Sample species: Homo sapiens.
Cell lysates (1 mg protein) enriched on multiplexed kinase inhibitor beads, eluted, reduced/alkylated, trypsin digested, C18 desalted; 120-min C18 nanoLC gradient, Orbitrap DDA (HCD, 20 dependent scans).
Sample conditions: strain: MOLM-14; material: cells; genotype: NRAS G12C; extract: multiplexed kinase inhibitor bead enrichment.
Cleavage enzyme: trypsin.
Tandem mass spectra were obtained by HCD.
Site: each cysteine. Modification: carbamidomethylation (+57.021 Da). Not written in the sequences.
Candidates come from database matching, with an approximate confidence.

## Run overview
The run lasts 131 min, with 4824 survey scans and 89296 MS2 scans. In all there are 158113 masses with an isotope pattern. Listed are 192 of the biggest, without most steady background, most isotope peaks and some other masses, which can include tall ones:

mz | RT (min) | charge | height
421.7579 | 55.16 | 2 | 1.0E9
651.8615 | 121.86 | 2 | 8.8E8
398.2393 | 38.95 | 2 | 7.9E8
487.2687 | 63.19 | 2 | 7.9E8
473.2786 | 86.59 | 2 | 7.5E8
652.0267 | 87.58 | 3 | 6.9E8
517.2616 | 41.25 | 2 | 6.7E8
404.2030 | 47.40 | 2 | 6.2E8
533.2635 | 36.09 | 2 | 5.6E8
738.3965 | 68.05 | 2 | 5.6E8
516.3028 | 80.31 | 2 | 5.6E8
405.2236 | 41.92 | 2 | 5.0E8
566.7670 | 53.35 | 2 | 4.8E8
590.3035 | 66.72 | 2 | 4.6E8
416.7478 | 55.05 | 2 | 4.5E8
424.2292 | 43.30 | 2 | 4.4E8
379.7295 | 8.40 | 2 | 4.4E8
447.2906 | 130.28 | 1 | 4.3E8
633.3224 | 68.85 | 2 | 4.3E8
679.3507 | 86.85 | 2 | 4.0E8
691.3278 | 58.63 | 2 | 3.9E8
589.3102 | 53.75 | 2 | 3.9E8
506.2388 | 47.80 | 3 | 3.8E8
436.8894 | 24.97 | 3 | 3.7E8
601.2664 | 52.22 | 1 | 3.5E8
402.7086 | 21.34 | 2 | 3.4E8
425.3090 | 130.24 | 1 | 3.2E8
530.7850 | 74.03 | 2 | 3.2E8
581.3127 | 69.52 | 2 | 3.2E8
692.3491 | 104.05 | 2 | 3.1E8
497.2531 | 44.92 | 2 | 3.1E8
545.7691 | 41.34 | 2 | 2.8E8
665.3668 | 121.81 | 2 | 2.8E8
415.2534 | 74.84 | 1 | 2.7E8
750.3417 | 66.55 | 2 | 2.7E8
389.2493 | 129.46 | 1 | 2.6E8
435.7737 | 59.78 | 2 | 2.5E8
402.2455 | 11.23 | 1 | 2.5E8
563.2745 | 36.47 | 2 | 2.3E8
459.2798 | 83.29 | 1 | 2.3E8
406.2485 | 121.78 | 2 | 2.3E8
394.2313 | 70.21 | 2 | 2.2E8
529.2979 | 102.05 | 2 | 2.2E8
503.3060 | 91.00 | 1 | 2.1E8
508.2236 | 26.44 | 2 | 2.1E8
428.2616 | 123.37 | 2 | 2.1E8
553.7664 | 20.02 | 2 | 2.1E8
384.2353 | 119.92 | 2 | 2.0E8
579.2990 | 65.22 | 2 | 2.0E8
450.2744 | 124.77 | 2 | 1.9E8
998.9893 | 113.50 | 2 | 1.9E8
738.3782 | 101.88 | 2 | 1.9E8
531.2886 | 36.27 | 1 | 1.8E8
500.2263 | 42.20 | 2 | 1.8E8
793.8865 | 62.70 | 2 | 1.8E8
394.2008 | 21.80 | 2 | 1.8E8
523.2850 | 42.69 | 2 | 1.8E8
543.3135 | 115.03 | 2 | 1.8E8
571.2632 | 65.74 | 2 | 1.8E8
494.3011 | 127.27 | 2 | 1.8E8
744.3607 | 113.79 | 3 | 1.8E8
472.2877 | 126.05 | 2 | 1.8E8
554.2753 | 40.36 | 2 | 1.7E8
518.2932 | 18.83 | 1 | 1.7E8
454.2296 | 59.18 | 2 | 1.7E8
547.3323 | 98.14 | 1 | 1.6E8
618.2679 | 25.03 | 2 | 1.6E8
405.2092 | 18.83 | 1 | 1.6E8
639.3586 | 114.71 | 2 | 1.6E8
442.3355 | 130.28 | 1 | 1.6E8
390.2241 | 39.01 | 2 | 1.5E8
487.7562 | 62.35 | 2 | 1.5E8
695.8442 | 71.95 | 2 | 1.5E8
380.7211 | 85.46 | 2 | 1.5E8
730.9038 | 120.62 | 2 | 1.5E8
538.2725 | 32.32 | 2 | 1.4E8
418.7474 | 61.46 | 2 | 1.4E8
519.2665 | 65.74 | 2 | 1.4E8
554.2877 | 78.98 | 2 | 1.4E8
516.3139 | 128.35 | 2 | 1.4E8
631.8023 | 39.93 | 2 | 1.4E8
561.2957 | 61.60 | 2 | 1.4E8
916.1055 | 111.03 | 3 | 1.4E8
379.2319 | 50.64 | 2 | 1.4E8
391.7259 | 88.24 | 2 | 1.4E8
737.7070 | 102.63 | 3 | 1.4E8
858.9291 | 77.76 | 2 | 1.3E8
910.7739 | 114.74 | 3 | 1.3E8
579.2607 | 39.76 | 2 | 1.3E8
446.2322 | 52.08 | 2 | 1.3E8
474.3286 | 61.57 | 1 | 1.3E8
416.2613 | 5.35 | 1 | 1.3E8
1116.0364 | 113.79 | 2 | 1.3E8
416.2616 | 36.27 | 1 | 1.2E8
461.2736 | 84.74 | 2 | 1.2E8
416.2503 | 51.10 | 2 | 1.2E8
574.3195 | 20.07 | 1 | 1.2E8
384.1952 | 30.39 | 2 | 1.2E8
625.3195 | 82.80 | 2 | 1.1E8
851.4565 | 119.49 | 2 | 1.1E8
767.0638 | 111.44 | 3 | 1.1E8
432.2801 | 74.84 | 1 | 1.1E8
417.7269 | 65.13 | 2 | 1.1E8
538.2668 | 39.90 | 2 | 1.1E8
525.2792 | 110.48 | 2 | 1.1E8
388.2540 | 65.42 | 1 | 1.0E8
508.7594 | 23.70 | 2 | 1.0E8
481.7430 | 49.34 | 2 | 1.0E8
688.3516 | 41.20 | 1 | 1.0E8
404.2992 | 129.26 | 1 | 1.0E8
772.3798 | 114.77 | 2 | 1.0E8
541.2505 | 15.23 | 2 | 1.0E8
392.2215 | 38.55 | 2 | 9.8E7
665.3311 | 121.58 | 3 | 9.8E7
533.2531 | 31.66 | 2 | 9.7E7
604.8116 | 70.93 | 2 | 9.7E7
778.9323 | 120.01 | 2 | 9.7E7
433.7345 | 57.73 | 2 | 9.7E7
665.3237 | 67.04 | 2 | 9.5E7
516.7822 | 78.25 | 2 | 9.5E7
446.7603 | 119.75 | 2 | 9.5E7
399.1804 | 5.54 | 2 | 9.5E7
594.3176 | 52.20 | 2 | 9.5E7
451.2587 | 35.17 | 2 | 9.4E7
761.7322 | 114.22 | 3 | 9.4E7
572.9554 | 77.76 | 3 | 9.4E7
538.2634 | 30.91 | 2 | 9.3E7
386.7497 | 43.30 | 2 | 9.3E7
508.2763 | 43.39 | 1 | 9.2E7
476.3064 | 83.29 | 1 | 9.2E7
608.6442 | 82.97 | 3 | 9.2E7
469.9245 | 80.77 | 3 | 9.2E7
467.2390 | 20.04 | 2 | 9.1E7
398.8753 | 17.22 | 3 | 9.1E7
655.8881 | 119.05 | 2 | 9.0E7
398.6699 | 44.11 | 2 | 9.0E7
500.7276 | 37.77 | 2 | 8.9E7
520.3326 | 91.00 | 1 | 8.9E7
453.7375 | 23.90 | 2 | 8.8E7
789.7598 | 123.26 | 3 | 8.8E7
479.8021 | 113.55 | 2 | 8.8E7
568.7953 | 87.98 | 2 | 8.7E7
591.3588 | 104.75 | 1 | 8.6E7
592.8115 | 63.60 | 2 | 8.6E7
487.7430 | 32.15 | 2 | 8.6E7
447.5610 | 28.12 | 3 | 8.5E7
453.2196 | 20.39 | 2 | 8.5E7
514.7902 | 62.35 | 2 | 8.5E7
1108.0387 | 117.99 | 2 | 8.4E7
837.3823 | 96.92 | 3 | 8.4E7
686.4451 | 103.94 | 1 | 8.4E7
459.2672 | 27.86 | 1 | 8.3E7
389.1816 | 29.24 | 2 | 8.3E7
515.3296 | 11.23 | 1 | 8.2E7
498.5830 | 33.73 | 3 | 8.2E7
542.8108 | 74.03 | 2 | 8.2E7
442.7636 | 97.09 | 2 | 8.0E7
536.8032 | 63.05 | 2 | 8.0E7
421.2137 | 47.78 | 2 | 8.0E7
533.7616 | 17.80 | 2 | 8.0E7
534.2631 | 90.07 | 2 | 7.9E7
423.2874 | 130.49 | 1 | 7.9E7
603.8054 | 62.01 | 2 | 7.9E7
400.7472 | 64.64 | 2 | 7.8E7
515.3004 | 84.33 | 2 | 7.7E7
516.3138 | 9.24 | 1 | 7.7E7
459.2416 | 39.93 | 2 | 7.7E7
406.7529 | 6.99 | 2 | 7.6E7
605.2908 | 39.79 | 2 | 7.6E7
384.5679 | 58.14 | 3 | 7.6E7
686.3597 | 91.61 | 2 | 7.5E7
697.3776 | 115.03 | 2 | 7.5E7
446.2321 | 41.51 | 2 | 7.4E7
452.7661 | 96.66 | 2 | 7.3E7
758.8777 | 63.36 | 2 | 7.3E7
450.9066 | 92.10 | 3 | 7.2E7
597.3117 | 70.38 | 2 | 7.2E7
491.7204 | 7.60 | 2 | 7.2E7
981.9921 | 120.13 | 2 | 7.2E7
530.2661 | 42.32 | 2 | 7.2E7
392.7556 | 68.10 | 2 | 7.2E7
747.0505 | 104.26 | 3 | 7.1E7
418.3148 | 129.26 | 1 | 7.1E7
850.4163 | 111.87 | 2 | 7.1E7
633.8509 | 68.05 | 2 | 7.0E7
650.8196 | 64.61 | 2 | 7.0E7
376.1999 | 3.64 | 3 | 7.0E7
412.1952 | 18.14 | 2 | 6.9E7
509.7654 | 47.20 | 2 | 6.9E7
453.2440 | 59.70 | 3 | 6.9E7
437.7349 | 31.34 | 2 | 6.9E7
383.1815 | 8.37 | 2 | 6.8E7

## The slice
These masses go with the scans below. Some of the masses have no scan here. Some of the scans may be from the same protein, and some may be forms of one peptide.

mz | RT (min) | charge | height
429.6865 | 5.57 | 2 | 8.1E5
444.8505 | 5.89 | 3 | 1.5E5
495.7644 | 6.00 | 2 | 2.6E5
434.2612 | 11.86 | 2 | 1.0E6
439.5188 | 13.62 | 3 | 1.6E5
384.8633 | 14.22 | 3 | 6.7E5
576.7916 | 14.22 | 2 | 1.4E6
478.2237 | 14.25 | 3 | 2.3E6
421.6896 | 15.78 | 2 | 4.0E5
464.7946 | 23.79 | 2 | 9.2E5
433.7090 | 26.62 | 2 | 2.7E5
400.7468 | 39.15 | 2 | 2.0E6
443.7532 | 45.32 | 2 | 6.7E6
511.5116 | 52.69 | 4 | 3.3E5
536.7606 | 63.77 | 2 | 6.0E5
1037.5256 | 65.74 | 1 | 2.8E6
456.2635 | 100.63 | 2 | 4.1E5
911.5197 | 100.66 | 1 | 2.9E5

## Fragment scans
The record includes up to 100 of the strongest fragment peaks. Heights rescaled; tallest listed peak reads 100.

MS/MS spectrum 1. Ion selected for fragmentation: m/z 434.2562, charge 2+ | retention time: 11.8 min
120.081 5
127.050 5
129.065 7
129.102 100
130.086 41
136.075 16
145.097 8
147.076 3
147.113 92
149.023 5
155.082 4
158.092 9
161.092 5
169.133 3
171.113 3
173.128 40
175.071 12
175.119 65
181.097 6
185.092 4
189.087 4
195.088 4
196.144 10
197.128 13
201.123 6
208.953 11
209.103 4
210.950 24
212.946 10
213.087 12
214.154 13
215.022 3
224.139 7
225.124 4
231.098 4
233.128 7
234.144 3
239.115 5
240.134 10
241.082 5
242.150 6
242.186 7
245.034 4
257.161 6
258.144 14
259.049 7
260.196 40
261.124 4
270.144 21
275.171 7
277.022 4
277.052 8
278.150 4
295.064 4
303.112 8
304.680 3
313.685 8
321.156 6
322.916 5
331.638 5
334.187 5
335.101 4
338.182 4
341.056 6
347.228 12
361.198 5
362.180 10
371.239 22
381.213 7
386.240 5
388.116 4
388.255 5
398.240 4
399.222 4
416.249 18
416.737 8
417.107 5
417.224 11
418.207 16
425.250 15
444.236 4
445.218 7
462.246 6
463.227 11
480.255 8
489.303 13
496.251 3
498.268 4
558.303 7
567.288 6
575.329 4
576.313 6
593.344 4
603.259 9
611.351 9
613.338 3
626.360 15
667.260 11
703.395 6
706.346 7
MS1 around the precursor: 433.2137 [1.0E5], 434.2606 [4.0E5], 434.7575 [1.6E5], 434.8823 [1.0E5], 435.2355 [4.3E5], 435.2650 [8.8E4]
Annotated peaks: y1 +K = 147.113, y2 +Q = 275.171, y3 +L = 388.255, y4 +T = 489.303, y5 +H = 626.360, y5++ = 313.685, b2 +QL = 242.150, b4 +HT = 480.255, b5 +L = 593.344, y1-H2O = 129.102, y1-NH3 = 130.086, y2-H2O = 257.161, y2-NH3 = 258.144, y5-H2O++ = 304.680, b2-H2O = 224.139, b2-NH3 = 225.124, b3-NH3 = 362.180, b4-H2O = 462.246, b4-NH3 = 463.227, b5-H2O = 575.329, b5-NH3 = 576.313, b6-H2O = 703.395, a2 = 214.154, precursor-H2O++ = 425.250
Candidates, best first:
1) QLHTLQK (99%)

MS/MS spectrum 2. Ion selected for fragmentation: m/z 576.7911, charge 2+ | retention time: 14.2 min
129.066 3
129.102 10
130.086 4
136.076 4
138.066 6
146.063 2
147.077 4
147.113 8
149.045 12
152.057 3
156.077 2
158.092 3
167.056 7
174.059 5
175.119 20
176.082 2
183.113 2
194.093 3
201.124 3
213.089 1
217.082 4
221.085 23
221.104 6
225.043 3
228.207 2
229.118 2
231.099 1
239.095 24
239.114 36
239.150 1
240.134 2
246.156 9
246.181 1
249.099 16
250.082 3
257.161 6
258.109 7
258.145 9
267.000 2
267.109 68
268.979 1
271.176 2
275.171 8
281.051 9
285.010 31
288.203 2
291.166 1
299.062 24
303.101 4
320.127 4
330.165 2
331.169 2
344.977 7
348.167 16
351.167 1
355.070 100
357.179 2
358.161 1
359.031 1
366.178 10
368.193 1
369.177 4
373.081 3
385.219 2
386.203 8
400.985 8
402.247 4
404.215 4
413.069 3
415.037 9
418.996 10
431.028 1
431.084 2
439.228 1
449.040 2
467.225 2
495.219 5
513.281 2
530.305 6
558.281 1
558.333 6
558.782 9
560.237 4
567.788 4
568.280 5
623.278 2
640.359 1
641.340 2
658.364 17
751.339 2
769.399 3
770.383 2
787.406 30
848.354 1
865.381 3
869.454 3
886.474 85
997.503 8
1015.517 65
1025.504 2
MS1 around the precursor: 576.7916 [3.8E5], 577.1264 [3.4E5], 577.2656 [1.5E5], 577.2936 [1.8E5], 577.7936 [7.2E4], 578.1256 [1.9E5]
Annotated peaks: y1 +R = 175.119, y2 +I = 288.203, y3 +N = 402.247, y4 +Q = 530.305, y5 +Q = 658.364, y6 +E = 787.406, y7 +V = 886.474, y8 +E = 1015.517, b2 +HE = 267.109, b3 +V = 366.178, b4 +E = 495.219, b5 +Q = 623.278, b6 +Q = 751.339, b7 +N = 865.381, y1-NH3 = 158.092, y2-NH3 = 271.176, y3-NH3 = 385.219, y4-NH3 = 513.281, y5-NH3 = 641.340, y6-H2O = 769.399, y6-NH3 = 770.383, y7-NH3 = 869.454, y8-H2O = 997.503, b2-H2O = 249.099, b3-H2O = 348.167, b7-NH3 = 848.354, a2 = 239.114, a4 = 467.225, precursor-H2O++ = 567.788, precursor-NH3++ = 568.280, internal-EV-CO = 201.124, internal-EV = 229.118, internal-EQ = 258.109, internal-VEQ = 357.179, internal-EVE = 358.161
Candidates, best first:
1) HEVEQQNIR (99%)

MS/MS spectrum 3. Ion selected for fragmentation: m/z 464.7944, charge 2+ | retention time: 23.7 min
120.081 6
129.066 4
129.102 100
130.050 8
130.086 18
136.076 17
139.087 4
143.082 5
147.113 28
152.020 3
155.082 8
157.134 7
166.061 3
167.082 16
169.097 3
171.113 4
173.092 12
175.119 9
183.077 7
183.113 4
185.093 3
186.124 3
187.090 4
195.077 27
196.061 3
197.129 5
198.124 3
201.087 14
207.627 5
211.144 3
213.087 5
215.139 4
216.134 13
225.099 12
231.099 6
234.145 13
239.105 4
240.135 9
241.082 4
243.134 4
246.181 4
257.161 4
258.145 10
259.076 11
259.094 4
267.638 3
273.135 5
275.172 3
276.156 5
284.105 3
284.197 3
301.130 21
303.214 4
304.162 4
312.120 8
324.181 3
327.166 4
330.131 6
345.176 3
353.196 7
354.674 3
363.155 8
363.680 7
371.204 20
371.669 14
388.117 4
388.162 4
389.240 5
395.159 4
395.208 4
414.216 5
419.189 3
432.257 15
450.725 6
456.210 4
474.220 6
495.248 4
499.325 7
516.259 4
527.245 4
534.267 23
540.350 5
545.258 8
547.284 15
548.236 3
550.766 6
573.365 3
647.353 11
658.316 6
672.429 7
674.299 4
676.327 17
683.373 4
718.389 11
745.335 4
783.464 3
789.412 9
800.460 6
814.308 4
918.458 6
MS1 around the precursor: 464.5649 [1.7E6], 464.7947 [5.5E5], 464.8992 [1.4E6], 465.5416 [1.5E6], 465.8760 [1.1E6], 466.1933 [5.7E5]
Annotated peaks: y1 +K = 147.113, y2 +E = 276.156, y3 +I = 389.240, y5 +AI = 573.365, y6 +V = 672.429, b2 +KQ = 257.161, b5 +VAI = 540.350, y1-H2O = 129.102, y1-NH3 = 130.086, y2-H2O = 258.145, y7-NH3 = 783.464, b2-NH3 = 240.135
Candidates, best first:
1) KQVAIIEK (90%)
Another precursor seems to contribute: EM(ox)EAELEDERK [z=3] - y2 = 303.214, y3 = 432.257, y4 = 547.284, y5 = 676.327, y6 = 789.412, y7 = 918.458

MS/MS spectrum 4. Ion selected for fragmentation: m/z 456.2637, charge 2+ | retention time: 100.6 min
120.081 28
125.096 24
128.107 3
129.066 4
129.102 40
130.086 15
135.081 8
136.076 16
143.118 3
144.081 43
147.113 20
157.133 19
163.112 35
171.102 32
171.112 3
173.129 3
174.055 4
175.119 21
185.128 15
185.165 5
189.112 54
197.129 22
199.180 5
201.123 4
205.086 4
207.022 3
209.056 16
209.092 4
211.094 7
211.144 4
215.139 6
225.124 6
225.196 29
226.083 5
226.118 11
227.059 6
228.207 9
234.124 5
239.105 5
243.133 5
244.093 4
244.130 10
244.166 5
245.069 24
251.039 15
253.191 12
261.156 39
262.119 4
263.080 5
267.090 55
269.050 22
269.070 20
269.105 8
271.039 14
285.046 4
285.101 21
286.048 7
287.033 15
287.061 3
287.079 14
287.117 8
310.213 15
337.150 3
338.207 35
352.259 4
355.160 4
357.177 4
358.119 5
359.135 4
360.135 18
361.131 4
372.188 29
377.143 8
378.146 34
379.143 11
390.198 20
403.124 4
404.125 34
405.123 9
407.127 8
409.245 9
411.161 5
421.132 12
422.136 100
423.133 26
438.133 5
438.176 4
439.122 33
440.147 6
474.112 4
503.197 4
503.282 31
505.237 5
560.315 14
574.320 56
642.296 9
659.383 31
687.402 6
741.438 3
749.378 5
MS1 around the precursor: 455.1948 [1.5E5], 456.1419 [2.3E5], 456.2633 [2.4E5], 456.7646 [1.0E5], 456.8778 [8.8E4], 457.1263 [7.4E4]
Annotated peaks: y1 +K = 147.113, y2 +N = 261.156, y3 +E = 390.198, y4 +L = 503.282, y5 +A = 574.320, y6 +I = 687.402, b2 +(pyro)-QL = 225.124, b3 +I = 338.207, b4 +A = 409.245, y1-H2O = 129.102, y1-NH3 = 130.086, y2-NH3 = 244.130, y3-H2O = 372.188, a2 = 197.129, a3 = 310.213, internal-LEN = 357.177
Candidates, best first:
1) (pyro)-QLIALENK (99%)

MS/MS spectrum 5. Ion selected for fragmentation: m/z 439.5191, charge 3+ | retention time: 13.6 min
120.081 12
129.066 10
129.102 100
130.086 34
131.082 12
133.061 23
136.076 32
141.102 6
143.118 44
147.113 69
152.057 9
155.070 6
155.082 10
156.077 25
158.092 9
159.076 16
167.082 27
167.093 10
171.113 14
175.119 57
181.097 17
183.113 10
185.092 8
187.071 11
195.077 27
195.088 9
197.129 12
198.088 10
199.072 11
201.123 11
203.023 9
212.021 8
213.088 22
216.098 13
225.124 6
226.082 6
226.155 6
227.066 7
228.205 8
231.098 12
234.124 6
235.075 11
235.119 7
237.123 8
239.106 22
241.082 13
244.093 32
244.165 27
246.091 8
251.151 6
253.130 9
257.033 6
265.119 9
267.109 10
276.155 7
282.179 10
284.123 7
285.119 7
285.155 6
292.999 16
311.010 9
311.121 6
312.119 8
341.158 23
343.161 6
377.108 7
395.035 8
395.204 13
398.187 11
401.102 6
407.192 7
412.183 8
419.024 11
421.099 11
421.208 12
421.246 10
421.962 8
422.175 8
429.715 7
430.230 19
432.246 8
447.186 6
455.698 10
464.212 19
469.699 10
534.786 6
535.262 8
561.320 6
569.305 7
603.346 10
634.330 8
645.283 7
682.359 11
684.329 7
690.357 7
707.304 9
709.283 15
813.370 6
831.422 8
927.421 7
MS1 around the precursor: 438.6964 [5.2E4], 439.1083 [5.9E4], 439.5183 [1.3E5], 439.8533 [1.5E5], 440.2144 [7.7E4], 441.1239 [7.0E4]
Annotated peaks: y1 +K = 147.113, y2 +P = 244.165, y4 +ST = 432.246, y5 +H = 569.305, y5++ = 285.155, y6 +D = 684.329, y7 +E = 813.370, y7++ = 407.192, y8 +N = 927.421, y8++ = 464.212, y1-H2O = 129.102, y1-NH3 = 130.086, y2-H2O = 226.155, y5-H2O++ = 276.155, y7-H2O++ = 398.187, y8-NH3++ = 455.698, b2-H2O = 241.082, a2 = 231.098
Candidates, best first:
1) EEMNEDHSTPK (99%)

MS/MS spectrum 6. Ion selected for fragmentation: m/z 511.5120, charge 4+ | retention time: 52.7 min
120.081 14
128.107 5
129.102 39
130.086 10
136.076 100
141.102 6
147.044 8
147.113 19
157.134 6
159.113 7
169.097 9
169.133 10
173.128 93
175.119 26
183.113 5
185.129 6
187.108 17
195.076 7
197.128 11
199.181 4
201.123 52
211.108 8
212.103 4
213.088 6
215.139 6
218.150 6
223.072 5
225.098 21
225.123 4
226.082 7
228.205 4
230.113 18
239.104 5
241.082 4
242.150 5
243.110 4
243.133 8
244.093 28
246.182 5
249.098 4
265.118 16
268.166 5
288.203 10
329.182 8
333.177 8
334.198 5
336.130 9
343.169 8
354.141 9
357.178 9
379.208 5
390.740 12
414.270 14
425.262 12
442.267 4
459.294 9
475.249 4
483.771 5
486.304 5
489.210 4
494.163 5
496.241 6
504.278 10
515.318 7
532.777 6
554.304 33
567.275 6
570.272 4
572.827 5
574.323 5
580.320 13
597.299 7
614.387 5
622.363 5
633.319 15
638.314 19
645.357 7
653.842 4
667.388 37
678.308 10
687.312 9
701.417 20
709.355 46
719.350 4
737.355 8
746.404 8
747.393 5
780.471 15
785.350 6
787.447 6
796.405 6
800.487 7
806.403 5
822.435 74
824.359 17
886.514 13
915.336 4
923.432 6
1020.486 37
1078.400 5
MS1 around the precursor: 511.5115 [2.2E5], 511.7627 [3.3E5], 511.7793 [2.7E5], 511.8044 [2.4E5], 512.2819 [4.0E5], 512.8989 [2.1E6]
Annotated peaks: y1 +R = 175.119, y4 +YNK = 580.320, y8++ = 532.777, y9++ +E = 597.299, y10++ +L = 653.842, b2 +LQ = 242.150, b3 +H = 379.208, b6 +QTE = 737.355, b2-NH3 = 225.123, b6-H2O = 719.350, internal-LEN = 357.178, imm. Y = 136.076
Candidates, best first:
1) LQHQTELENQLEYNKR (99%)
Another precursor seems to contribute: TQKPPQKPAPAVVSVTPAVK [z=4] - y1 = 147.113, b2 = 230.113, y2 = 246.182, y4 = 414.270, y5 = 515.318, y6 = 614.387, y7 = 701.417, y8 = 800.487

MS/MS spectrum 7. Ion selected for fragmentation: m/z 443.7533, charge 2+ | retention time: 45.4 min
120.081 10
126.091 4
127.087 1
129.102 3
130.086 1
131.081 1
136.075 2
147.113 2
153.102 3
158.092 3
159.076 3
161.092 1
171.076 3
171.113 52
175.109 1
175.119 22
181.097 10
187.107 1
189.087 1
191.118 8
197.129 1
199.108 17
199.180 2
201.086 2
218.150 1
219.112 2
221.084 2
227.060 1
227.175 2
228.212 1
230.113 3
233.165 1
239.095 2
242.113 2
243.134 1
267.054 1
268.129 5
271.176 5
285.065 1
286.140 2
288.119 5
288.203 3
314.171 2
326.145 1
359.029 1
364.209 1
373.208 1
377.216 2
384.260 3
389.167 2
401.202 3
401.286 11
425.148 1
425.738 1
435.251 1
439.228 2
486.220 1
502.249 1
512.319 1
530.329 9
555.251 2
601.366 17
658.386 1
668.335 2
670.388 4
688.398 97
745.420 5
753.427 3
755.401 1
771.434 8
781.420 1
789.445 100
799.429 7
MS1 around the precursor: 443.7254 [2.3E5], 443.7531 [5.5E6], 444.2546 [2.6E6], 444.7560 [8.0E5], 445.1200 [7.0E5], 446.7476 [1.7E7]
Annotated peaks: y1 +R = 175.119, y2 +L = 288.203, y3 +L = 401.286, y4 +E = 530.329, y5 +A = 601.366, y6 +S = 688.398, y7 +T = 789.445, b2 +PT = 199.108, b3 +S = 286.140, b5 +AE = 486.220, y1-NH3 = 158.092, y2-NH3 = 271.176, y3-NH3 = 384.260, y4-H2O = 512.319, y6-H2O = 670.388, y7-H2O = 771.434, b2-H2O = 181.097, b3-H2O = 268.129, a2 = 171.113, internal-SA-CO = 131.081, internal-SA = 159.076, internal-TS-CO = 161.092, internal-TS-H2O = 171.076, internal-TS = 189.087, internal-LL-CO = 199.180, internal-AE = 201.086, internal-LL = 227.175, internal-EL = 243.134, internal-SAE = 288.119, internal-AEL = 314.171, internal-TSAE = 389.167, internal-SAEL = 401.202
Candidates, best first:
1) PTSAELLR (99%)

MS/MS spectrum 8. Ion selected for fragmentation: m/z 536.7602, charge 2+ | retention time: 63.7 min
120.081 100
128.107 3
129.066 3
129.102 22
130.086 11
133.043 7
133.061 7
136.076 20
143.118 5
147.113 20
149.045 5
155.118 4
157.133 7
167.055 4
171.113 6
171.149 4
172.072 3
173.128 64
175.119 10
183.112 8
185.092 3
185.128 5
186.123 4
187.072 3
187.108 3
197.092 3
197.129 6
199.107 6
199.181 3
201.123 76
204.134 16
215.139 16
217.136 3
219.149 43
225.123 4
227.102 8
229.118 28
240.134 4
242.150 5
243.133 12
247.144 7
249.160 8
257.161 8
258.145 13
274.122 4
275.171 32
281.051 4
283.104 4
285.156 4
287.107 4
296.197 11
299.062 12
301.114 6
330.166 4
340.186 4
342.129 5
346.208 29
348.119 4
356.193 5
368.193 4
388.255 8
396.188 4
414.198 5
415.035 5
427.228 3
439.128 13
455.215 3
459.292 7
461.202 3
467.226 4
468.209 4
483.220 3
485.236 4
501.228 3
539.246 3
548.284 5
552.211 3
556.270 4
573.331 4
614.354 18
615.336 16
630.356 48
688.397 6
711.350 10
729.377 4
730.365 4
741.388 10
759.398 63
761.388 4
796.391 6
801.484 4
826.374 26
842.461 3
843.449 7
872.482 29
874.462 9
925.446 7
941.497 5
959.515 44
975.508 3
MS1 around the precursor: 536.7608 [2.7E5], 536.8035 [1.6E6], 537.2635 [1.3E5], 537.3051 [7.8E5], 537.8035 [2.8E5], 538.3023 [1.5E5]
Annotated peaks: y1 +K = 147.113, y2 +Q = 275.171, y3 +L = 388.255, y4 +C = 548.284, y5 +Y = 711.350, y6 +D = 826.374, y7 +V = 925.446, b2 +FV = 247.144, y1-H2O = 129.102, y1-NH3 = 130.086, y2-H2O = 257.161, y2-NH3 = 258.145, a2 = 219.149, internal-DYC = 439.128, internal-DYCL = 552.211, imm. F = 120.081, imm. C(cam) = 133.043, imm. Y = 136.076
Candidates, best first:
1) FVDYCLQK (99%)
Another precursor seems to contribute: ISIEGNIAAGK [z=2] - b2 = 201.123, y2 = 204.134, y4 = 346.208, y5 = 459.292, y6 = 573.331, y7 = 630.356, y8 = 759.398, y9 = 872.482, y10 = 959.515

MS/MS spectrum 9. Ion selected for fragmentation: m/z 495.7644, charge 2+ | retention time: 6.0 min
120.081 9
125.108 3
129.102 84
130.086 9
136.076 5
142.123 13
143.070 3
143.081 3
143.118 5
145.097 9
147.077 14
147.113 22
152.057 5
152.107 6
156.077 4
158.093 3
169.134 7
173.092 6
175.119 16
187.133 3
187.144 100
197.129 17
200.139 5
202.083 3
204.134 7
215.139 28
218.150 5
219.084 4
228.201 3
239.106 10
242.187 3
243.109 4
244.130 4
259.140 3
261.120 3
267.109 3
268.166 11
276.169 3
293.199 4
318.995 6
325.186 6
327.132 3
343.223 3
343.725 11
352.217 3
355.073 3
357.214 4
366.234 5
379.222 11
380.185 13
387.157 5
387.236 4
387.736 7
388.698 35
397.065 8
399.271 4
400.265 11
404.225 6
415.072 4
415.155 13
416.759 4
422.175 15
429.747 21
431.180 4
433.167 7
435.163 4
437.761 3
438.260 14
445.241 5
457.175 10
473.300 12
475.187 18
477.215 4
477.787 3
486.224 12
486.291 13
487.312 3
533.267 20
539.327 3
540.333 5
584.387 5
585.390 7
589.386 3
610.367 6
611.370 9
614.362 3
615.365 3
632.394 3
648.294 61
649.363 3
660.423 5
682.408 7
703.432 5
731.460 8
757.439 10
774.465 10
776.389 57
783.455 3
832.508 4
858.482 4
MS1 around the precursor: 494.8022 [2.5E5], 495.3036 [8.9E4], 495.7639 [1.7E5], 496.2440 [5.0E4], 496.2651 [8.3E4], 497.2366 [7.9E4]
Annotated peaks: y1 +R = 175.119, y2 +T = 276.169, y3 +Q = 404.225, y4 +E = 533.267, y5 +D = 648.294, y6 +K = 776.389, y6++ = 388.698, y7++ +L = 445.241, b2 +TL = 215.139, y1-NH3 = 158.093, y2-NH3 = 259.140, y6-NH3++ = 380.185, b2-H2O = 197.129, a2 = 187.144, internal-LKD = 357.214
Candidates, best first:
1) TLKDEQTR (99%)

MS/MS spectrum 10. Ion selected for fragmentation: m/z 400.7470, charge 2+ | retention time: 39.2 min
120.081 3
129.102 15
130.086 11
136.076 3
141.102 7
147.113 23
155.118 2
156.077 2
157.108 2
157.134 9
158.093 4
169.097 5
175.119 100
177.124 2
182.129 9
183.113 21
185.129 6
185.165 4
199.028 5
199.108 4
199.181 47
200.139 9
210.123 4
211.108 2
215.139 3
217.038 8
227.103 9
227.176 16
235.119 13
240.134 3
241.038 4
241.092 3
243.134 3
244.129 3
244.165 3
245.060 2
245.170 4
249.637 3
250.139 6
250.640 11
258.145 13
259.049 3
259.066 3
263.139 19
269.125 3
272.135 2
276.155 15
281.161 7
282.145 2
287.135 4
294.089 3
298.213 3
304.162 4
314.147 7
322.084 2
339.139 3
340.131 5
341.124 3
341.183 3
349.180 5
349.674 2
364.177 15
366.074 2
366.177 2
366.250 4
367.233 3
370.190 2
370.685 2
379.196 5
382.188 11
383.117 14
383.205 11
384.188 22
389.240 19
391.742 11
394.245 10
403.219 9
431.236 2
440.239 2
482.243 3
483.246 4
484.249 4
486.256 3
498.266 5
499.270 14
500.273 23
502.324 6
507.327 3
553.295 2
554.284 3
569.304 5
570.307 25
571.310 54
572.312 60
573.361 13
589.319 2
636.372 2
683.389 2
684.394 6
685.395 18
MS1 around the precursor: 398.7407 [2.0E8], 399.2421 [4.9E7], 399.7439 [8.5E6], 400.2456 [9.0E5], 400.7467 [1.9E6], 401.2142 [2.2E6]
Relative to scan 3, the neutral mass is about 128.09 Da lighter. Recurring here: scan 3's y1, y2, y3 and y5.
Annotated peaks: y1 +K = 147.113, y2 +E = 276.155, y3 +I = 389.240, y4 +I = 502.324, y5 +A = 573.361, y1-H2O = 129.102, y1-NH3 = 130.086, y2-H2O = 258.145, b2-H2O = 210.123, b2-NH3 = 211.108, b3-H2O = 281.161, b3-NH3 = 282.145, b4-H2O = 394.245, b5-H2O = 507.327, b6-H2O = 636.372, a2 = 200.139, precursor-H2O++ = 391.742
Candidates, best first:
1) QVAIIEK (99%)

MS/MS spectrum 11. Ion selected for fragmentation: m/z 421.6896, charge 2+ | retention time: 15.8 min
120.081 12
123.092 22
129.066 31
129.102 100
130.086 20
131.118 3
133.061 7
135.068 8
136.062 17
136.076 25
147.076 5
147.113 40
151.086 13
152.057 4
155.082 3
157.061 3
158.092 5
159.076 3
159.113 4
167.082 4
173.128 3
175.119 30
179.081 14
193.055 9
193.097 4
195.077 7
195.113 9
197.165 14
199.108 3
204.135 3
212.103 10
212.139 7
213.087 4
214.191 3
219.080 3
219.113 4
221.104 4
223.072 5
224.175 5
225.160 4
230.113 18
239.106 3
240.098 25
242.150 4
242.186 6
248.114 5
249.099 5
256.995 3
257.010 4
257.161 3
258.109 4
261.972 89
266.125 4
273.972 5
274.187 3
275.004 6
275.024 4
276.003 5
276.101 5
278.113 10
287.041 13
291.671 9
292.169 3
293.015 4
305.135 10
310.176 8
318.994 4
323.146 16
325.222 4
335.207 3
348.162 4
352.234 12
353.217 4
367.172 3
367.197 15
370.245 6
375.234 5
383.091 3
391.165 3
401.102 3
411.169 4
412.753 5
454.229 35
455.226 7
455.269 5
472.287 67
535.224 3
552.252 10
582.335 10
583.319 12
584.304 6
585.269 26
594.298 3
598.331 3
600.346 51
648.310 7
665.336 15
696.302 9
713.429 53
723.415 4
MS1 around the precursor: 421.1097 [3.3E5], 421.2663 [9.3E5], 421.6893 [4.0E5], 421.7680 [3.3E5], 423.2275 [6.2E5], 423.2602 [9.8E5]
Annotated peaks: y1 +K = 147.113, y2 +Y = 310.176, y3 +G = 367.197, y4 +S = 454.229, y5 +M = 585.269, b2 +EQ = 258.109, y1-H2O = 129.102, y1-NH3 = 130.086, y6-NH3 = 696.302, y6-H2O++ = 348.162, b2-H2O = 240.098, a2 = 230.113, imm. Y = 136.076
Candidates, best first:
1) EQMSGYK (95%)
Another precursor seems to contribute: KLQPTVR [z=2] - y1 = 175.119, b2 = 242.186, y2 = 274.187, b3 = 370.245, y3 = 375.234, y4 = 472.287, y5 = 600.346, y6 = 713.429

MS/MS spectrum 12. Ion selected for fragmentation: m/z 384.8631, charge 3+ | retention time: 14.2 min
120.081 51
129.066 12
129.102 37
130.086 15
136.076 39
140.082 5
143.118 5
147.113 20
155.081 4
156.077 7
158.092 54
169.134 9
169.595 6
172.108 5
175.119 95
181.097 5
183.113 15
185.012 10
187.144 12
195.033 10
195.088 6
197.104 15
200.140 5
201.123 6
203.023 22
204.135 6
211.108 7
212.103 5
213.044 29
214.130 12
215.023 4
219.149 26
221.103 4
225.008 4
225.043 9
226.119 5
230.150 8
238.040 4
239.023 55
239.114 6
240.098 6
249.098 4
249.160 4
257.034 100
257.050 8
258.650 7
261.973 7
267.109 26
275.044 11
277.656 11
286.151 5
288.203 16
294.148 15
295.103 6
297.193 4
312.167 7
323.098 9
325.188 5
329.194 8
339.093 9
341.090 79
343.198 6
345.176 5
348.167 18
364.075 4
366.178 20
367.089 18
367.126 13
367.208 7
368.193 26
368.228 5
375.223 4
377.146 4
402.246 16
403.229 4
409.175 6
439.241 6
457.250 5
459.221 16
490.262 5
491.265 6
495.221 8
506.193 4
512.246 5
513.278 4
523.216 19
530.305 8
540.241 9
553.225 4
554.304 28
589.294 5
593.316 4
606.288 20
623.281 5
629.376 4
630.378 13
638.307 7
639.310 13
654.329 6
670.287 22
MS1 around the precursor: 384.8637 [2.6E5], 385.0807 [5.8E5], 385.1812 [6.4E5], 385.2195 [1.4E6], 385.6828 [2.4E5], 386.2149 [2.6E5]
Same neutral mass as scan 2, in a different charge state and at about the same time. Recurring here: that scan's b2, b3, b4, b5, y1, y2, y3 and y4.
Annotated peaks: y1 +R = 175.119, y2 +I = 288.203, y3 +N = 402.246, y4 +Q = 530.305, b2 +HE = 267.109, b3 +V = 366.178, b4 +E = 495.221, b5 +Q = 623.281, y1-NH3 = 158.092, y4-NH3 = 513.278, b2-H2O = 249.098, b3-H2O = 348.167, a2 = 239.114
Candidates, best first:
1) HEVEQQNIR (99%)

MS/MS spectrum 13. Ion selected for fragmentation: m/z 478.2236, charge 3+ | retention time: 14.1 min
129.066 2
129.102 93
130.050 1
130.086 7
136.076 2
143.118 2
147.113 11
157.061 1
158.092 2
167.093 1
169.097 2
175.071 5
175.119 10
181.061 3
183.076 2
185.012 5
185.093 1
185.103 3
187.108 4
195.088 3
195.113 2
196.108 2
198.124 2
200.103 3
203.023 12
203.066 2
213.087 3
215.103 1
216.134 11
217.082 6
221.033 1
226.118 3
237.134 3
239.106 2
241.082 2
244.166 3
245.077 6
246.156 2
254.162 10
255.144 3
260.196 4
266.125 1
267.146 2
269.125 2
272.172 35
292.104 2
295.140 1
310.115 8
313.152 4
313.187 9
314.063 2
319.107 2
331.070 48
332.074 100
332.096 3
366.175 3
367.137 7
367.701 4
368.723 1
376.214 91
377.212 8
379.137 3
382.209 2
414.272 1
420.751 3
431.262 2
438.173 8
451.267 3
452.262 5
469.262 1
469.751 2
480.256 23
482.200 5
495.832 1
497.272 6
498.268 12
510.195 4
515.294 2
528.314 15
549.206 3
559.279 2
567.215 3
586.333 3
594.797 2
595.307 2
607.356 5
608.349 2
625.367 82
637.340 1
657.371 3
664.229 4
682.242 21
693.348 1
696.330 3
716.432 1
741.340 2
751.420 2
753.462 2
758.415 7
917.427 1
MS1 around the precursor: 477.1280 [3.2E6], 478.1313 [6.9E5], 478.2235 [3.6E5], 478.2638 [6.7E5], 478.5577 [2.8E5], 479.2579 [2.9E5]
Annotated peaks: y1 +R = 175.119, y2 +P = 272.172, y4 +PE = 498.268, y6 +PR = 751.420, y6++ = 376.214, y10++ = 559.279, y11++ +A = 594.797, b2 +DE = 245.077, b5 +AGH = 510.195, b6 +G = 567.215, b7 +D = 682.242, y1-NH3 = 158.092, y2-H2O = 254.162, y2-NH3 = 255.144, y4-H2O = 480.256, y5-NH3 = 637.340, y6-NH3++ = 367.701, b6-H2O = 549.206, b7-H2O = 664.229, a2 = 217.082, a5 = 482.200, internal-AGH = 266.125, internal-HGD = 310.115, internal-GHGD = 367.137
Candidates, best first:
1) DEAGHGDPRPEPR (99%)

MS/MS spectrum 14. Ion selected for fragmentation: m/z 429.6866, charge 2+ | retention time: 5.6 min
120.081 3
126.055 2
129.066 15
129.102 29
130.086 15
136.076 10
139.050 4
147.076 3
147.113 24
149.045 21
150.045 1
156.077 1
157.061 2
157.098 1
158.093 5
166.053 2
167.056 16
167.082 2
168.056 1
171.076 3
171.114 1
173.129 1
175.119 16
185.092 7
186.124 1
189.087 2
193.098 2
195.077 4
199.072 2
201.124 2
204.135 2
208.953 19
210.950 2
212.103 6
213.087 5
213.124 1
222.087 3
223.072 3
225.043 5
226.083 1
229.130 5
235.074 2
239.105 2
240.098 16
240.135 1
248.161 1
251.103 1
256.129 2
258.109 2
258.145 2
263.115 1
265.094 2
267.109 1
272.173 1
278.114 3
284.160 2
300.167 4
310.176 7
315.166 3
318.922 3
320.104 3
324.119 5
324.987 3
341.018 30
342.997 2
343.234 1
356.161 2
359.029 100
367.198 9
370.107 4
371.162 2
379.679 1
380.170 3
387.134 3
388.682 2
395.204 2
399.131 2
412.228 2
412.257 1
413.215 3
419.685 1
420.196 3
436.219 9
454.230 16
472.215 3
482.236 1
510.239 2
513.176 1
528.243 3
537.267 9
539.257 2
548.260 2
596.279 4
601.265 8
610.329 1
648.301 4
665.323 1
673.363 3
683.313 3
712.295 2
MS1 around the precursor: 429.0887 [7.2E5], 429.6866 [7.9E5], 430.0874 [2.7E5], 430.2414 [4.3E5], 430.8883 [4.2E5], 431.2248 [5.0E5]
Against scan 11, this peptide measures about 15.99 Da heavier. The peaks in common include that scan's b2, y1, y2, y3 and y4. Moved by the same mass: that scan's y5 to 601.265.
Annotated peaks: y1 +K = 147.113, y2 +Y = 310.176, y3 +G = 367.198, y4 +S = 454.230, y5 +M(ox) = 601.265, b2 +EQ = 258.109, y1-H2O = 129.102, y1-NH3 = 130.086, y4-H2O = 436.219, y5-CH4SO = 537.267, y6-CH4SO = 665.323, y6-NH3 = 712.295, y6-H2O++ = 356.161, b2-H2O = 240.098, b3-H2O = 387.134, imm. Y = 136.076
Candidates, best first:
1) EQM(ox)SGYK (99%)

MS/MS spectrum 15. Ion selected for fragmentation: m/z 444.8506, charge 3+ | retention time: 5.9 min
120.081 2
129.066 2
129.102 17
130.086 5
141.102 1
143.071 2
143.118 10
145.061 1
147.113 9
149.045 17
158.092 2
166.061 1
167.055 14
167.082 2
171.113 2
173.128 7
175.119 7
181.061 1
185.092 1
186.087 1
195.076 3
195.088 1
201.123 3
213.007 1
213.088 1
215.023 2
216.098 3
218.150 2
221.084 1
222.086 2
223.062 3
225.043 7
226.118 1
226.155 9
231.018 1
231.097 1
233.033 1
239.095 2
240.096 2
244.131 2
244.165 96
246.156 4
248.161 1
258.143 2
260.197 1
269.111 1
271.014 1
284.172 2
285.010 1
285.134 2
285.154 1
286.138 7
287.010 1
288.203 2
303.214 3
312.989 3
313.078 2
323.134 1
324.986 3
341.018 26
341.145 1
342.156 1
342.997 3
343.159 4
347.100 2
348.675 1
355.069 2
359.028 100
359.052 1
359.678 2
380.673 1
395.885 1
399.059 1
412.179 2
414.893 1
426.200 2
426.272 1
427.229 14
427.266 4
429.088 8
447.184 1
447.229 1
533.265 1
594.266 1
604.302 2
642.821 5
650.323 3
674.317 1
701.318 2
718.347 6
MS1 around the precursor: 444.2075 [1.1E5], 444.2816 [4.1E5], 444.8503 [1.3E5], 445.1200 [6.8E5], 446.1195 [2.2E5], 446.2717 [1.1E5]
Against scan 5, this peptide measures about 15.99 Da heavier. Recurring here: scan 5's y1, y2 and y5++.
Annotated peaks: y1 +K = 147.113, y2 +P = 244.165, y5++ +HST = 285.154, y1-H2O = 129.102, y1-NH3 = 130.086, y2-H2O = 226.155, a2 = 231.097, internal-STP = 286.138
Candidates, best first:
1) EEM(ox)NEDHSTPK (90%)

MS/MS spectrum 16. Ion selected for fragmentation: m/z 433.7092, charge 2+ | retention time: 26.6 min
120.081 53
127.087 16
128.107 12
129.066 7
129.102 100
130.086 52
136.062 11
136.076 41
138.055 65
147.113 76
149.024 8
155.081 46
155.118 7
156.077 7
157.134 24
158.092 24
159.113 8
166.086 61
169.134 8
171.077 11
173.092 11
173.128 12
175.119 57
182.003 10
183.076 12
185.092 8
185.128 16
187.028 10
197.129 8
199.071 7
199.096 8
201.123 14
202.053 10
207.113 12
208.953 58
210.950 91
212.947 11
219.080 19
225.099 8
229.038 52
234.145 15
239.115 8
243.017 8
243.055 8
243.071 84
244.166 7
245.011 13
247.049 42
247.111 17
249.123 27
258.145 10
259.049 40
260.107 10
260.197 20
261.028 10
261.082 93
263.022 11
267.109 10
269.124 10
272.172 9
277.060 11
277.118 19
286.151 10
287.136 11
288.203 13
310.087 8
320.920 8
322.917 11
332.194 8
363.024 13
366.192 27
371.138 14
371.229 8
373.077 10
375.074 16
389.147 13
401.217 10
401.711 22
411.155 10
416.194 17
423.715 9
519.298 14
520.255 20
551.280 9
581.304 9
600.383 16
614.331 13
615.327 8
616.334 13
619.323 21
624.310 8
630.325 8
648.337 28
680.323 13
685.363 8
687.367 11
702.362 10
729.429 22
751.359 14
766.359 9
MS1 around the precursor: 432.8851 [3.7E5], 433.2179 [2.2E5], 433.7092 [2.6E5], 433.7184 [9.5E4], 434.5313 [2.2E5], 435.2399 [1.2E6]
Annotated peaks: y1 +K = 147.113, y2 +I = 260.197, y4 +MQ = 519.298, y5 +E = 648.337, b2 +AM(ox) = 219.080, y1-H2O = 129.102, y1-NH3 = 130.086, y3-NH3 = 371.229, y5-H2O = 630.325, b2-CH4SO = 155.081, precursor-CH4SO++ = 401.711
Candidates, best first:
1) AM(ox)EMQIK (90%)

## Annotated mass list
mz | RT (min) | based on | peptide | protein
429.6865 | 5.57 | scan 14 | EQM(ox)SGYK | TAOK3 (or a close relative)
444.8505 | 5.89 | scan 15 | EEM(ox)NEDHSTPK | TAOK3
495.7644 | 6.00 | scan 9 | TLKDEQTR | TAOK3
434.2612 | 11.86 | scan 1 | QLHTLQK | TAOK3
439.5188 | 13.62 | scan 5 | EEMNEDHSTPK | TAOK3
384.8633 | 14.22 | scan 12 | HEVEQQNIR | TAOK3
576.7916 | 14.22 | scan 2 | HEVEQQNIR | TAOK3
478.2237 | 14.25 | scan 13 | DEAGHGDPRPEPR | TAOK3
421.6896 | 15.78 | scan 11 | EQMSGYK | TAOK3 (or a close relative)
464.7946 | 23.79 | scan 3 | KQVAIIEK | TAOK3
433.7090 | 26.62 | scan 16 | AM(ox)EMQIK | TAOK3
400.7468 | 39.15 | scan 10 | QVAIIEK | TAOK3
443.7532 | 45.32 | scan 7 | PTSAELLR | TAOK3
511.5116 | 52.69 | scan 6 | LQHQTELENQLEYNKR | TAOK3
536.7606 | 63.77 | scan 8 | FVDYCLQK | TAOK3
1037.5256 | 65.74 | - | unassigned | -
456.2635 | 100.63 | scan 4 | (pyro)-QLIALENK | TAOK3
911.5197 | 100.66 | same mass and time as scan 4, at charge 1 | (pyro)-QLIALENK | TAOK3

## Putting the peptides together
- Scans 1, 2, 3, 4, 5, 6, 7, 8, 9, 10, 11, 12, 13, 14, 15 and 16: 13 peptides of Serine/threonine-protein kinase TAO3 (TAOK3, Q9H2K8). These scans cover residues 253-260, 266-273, 405-417, 459-465, 474-481, 514-521, 565-575, 624-632, 663-669, 677-692, 714-720 and 756-763 of its 898 residues. 1 of the peptides could also come from a close relative.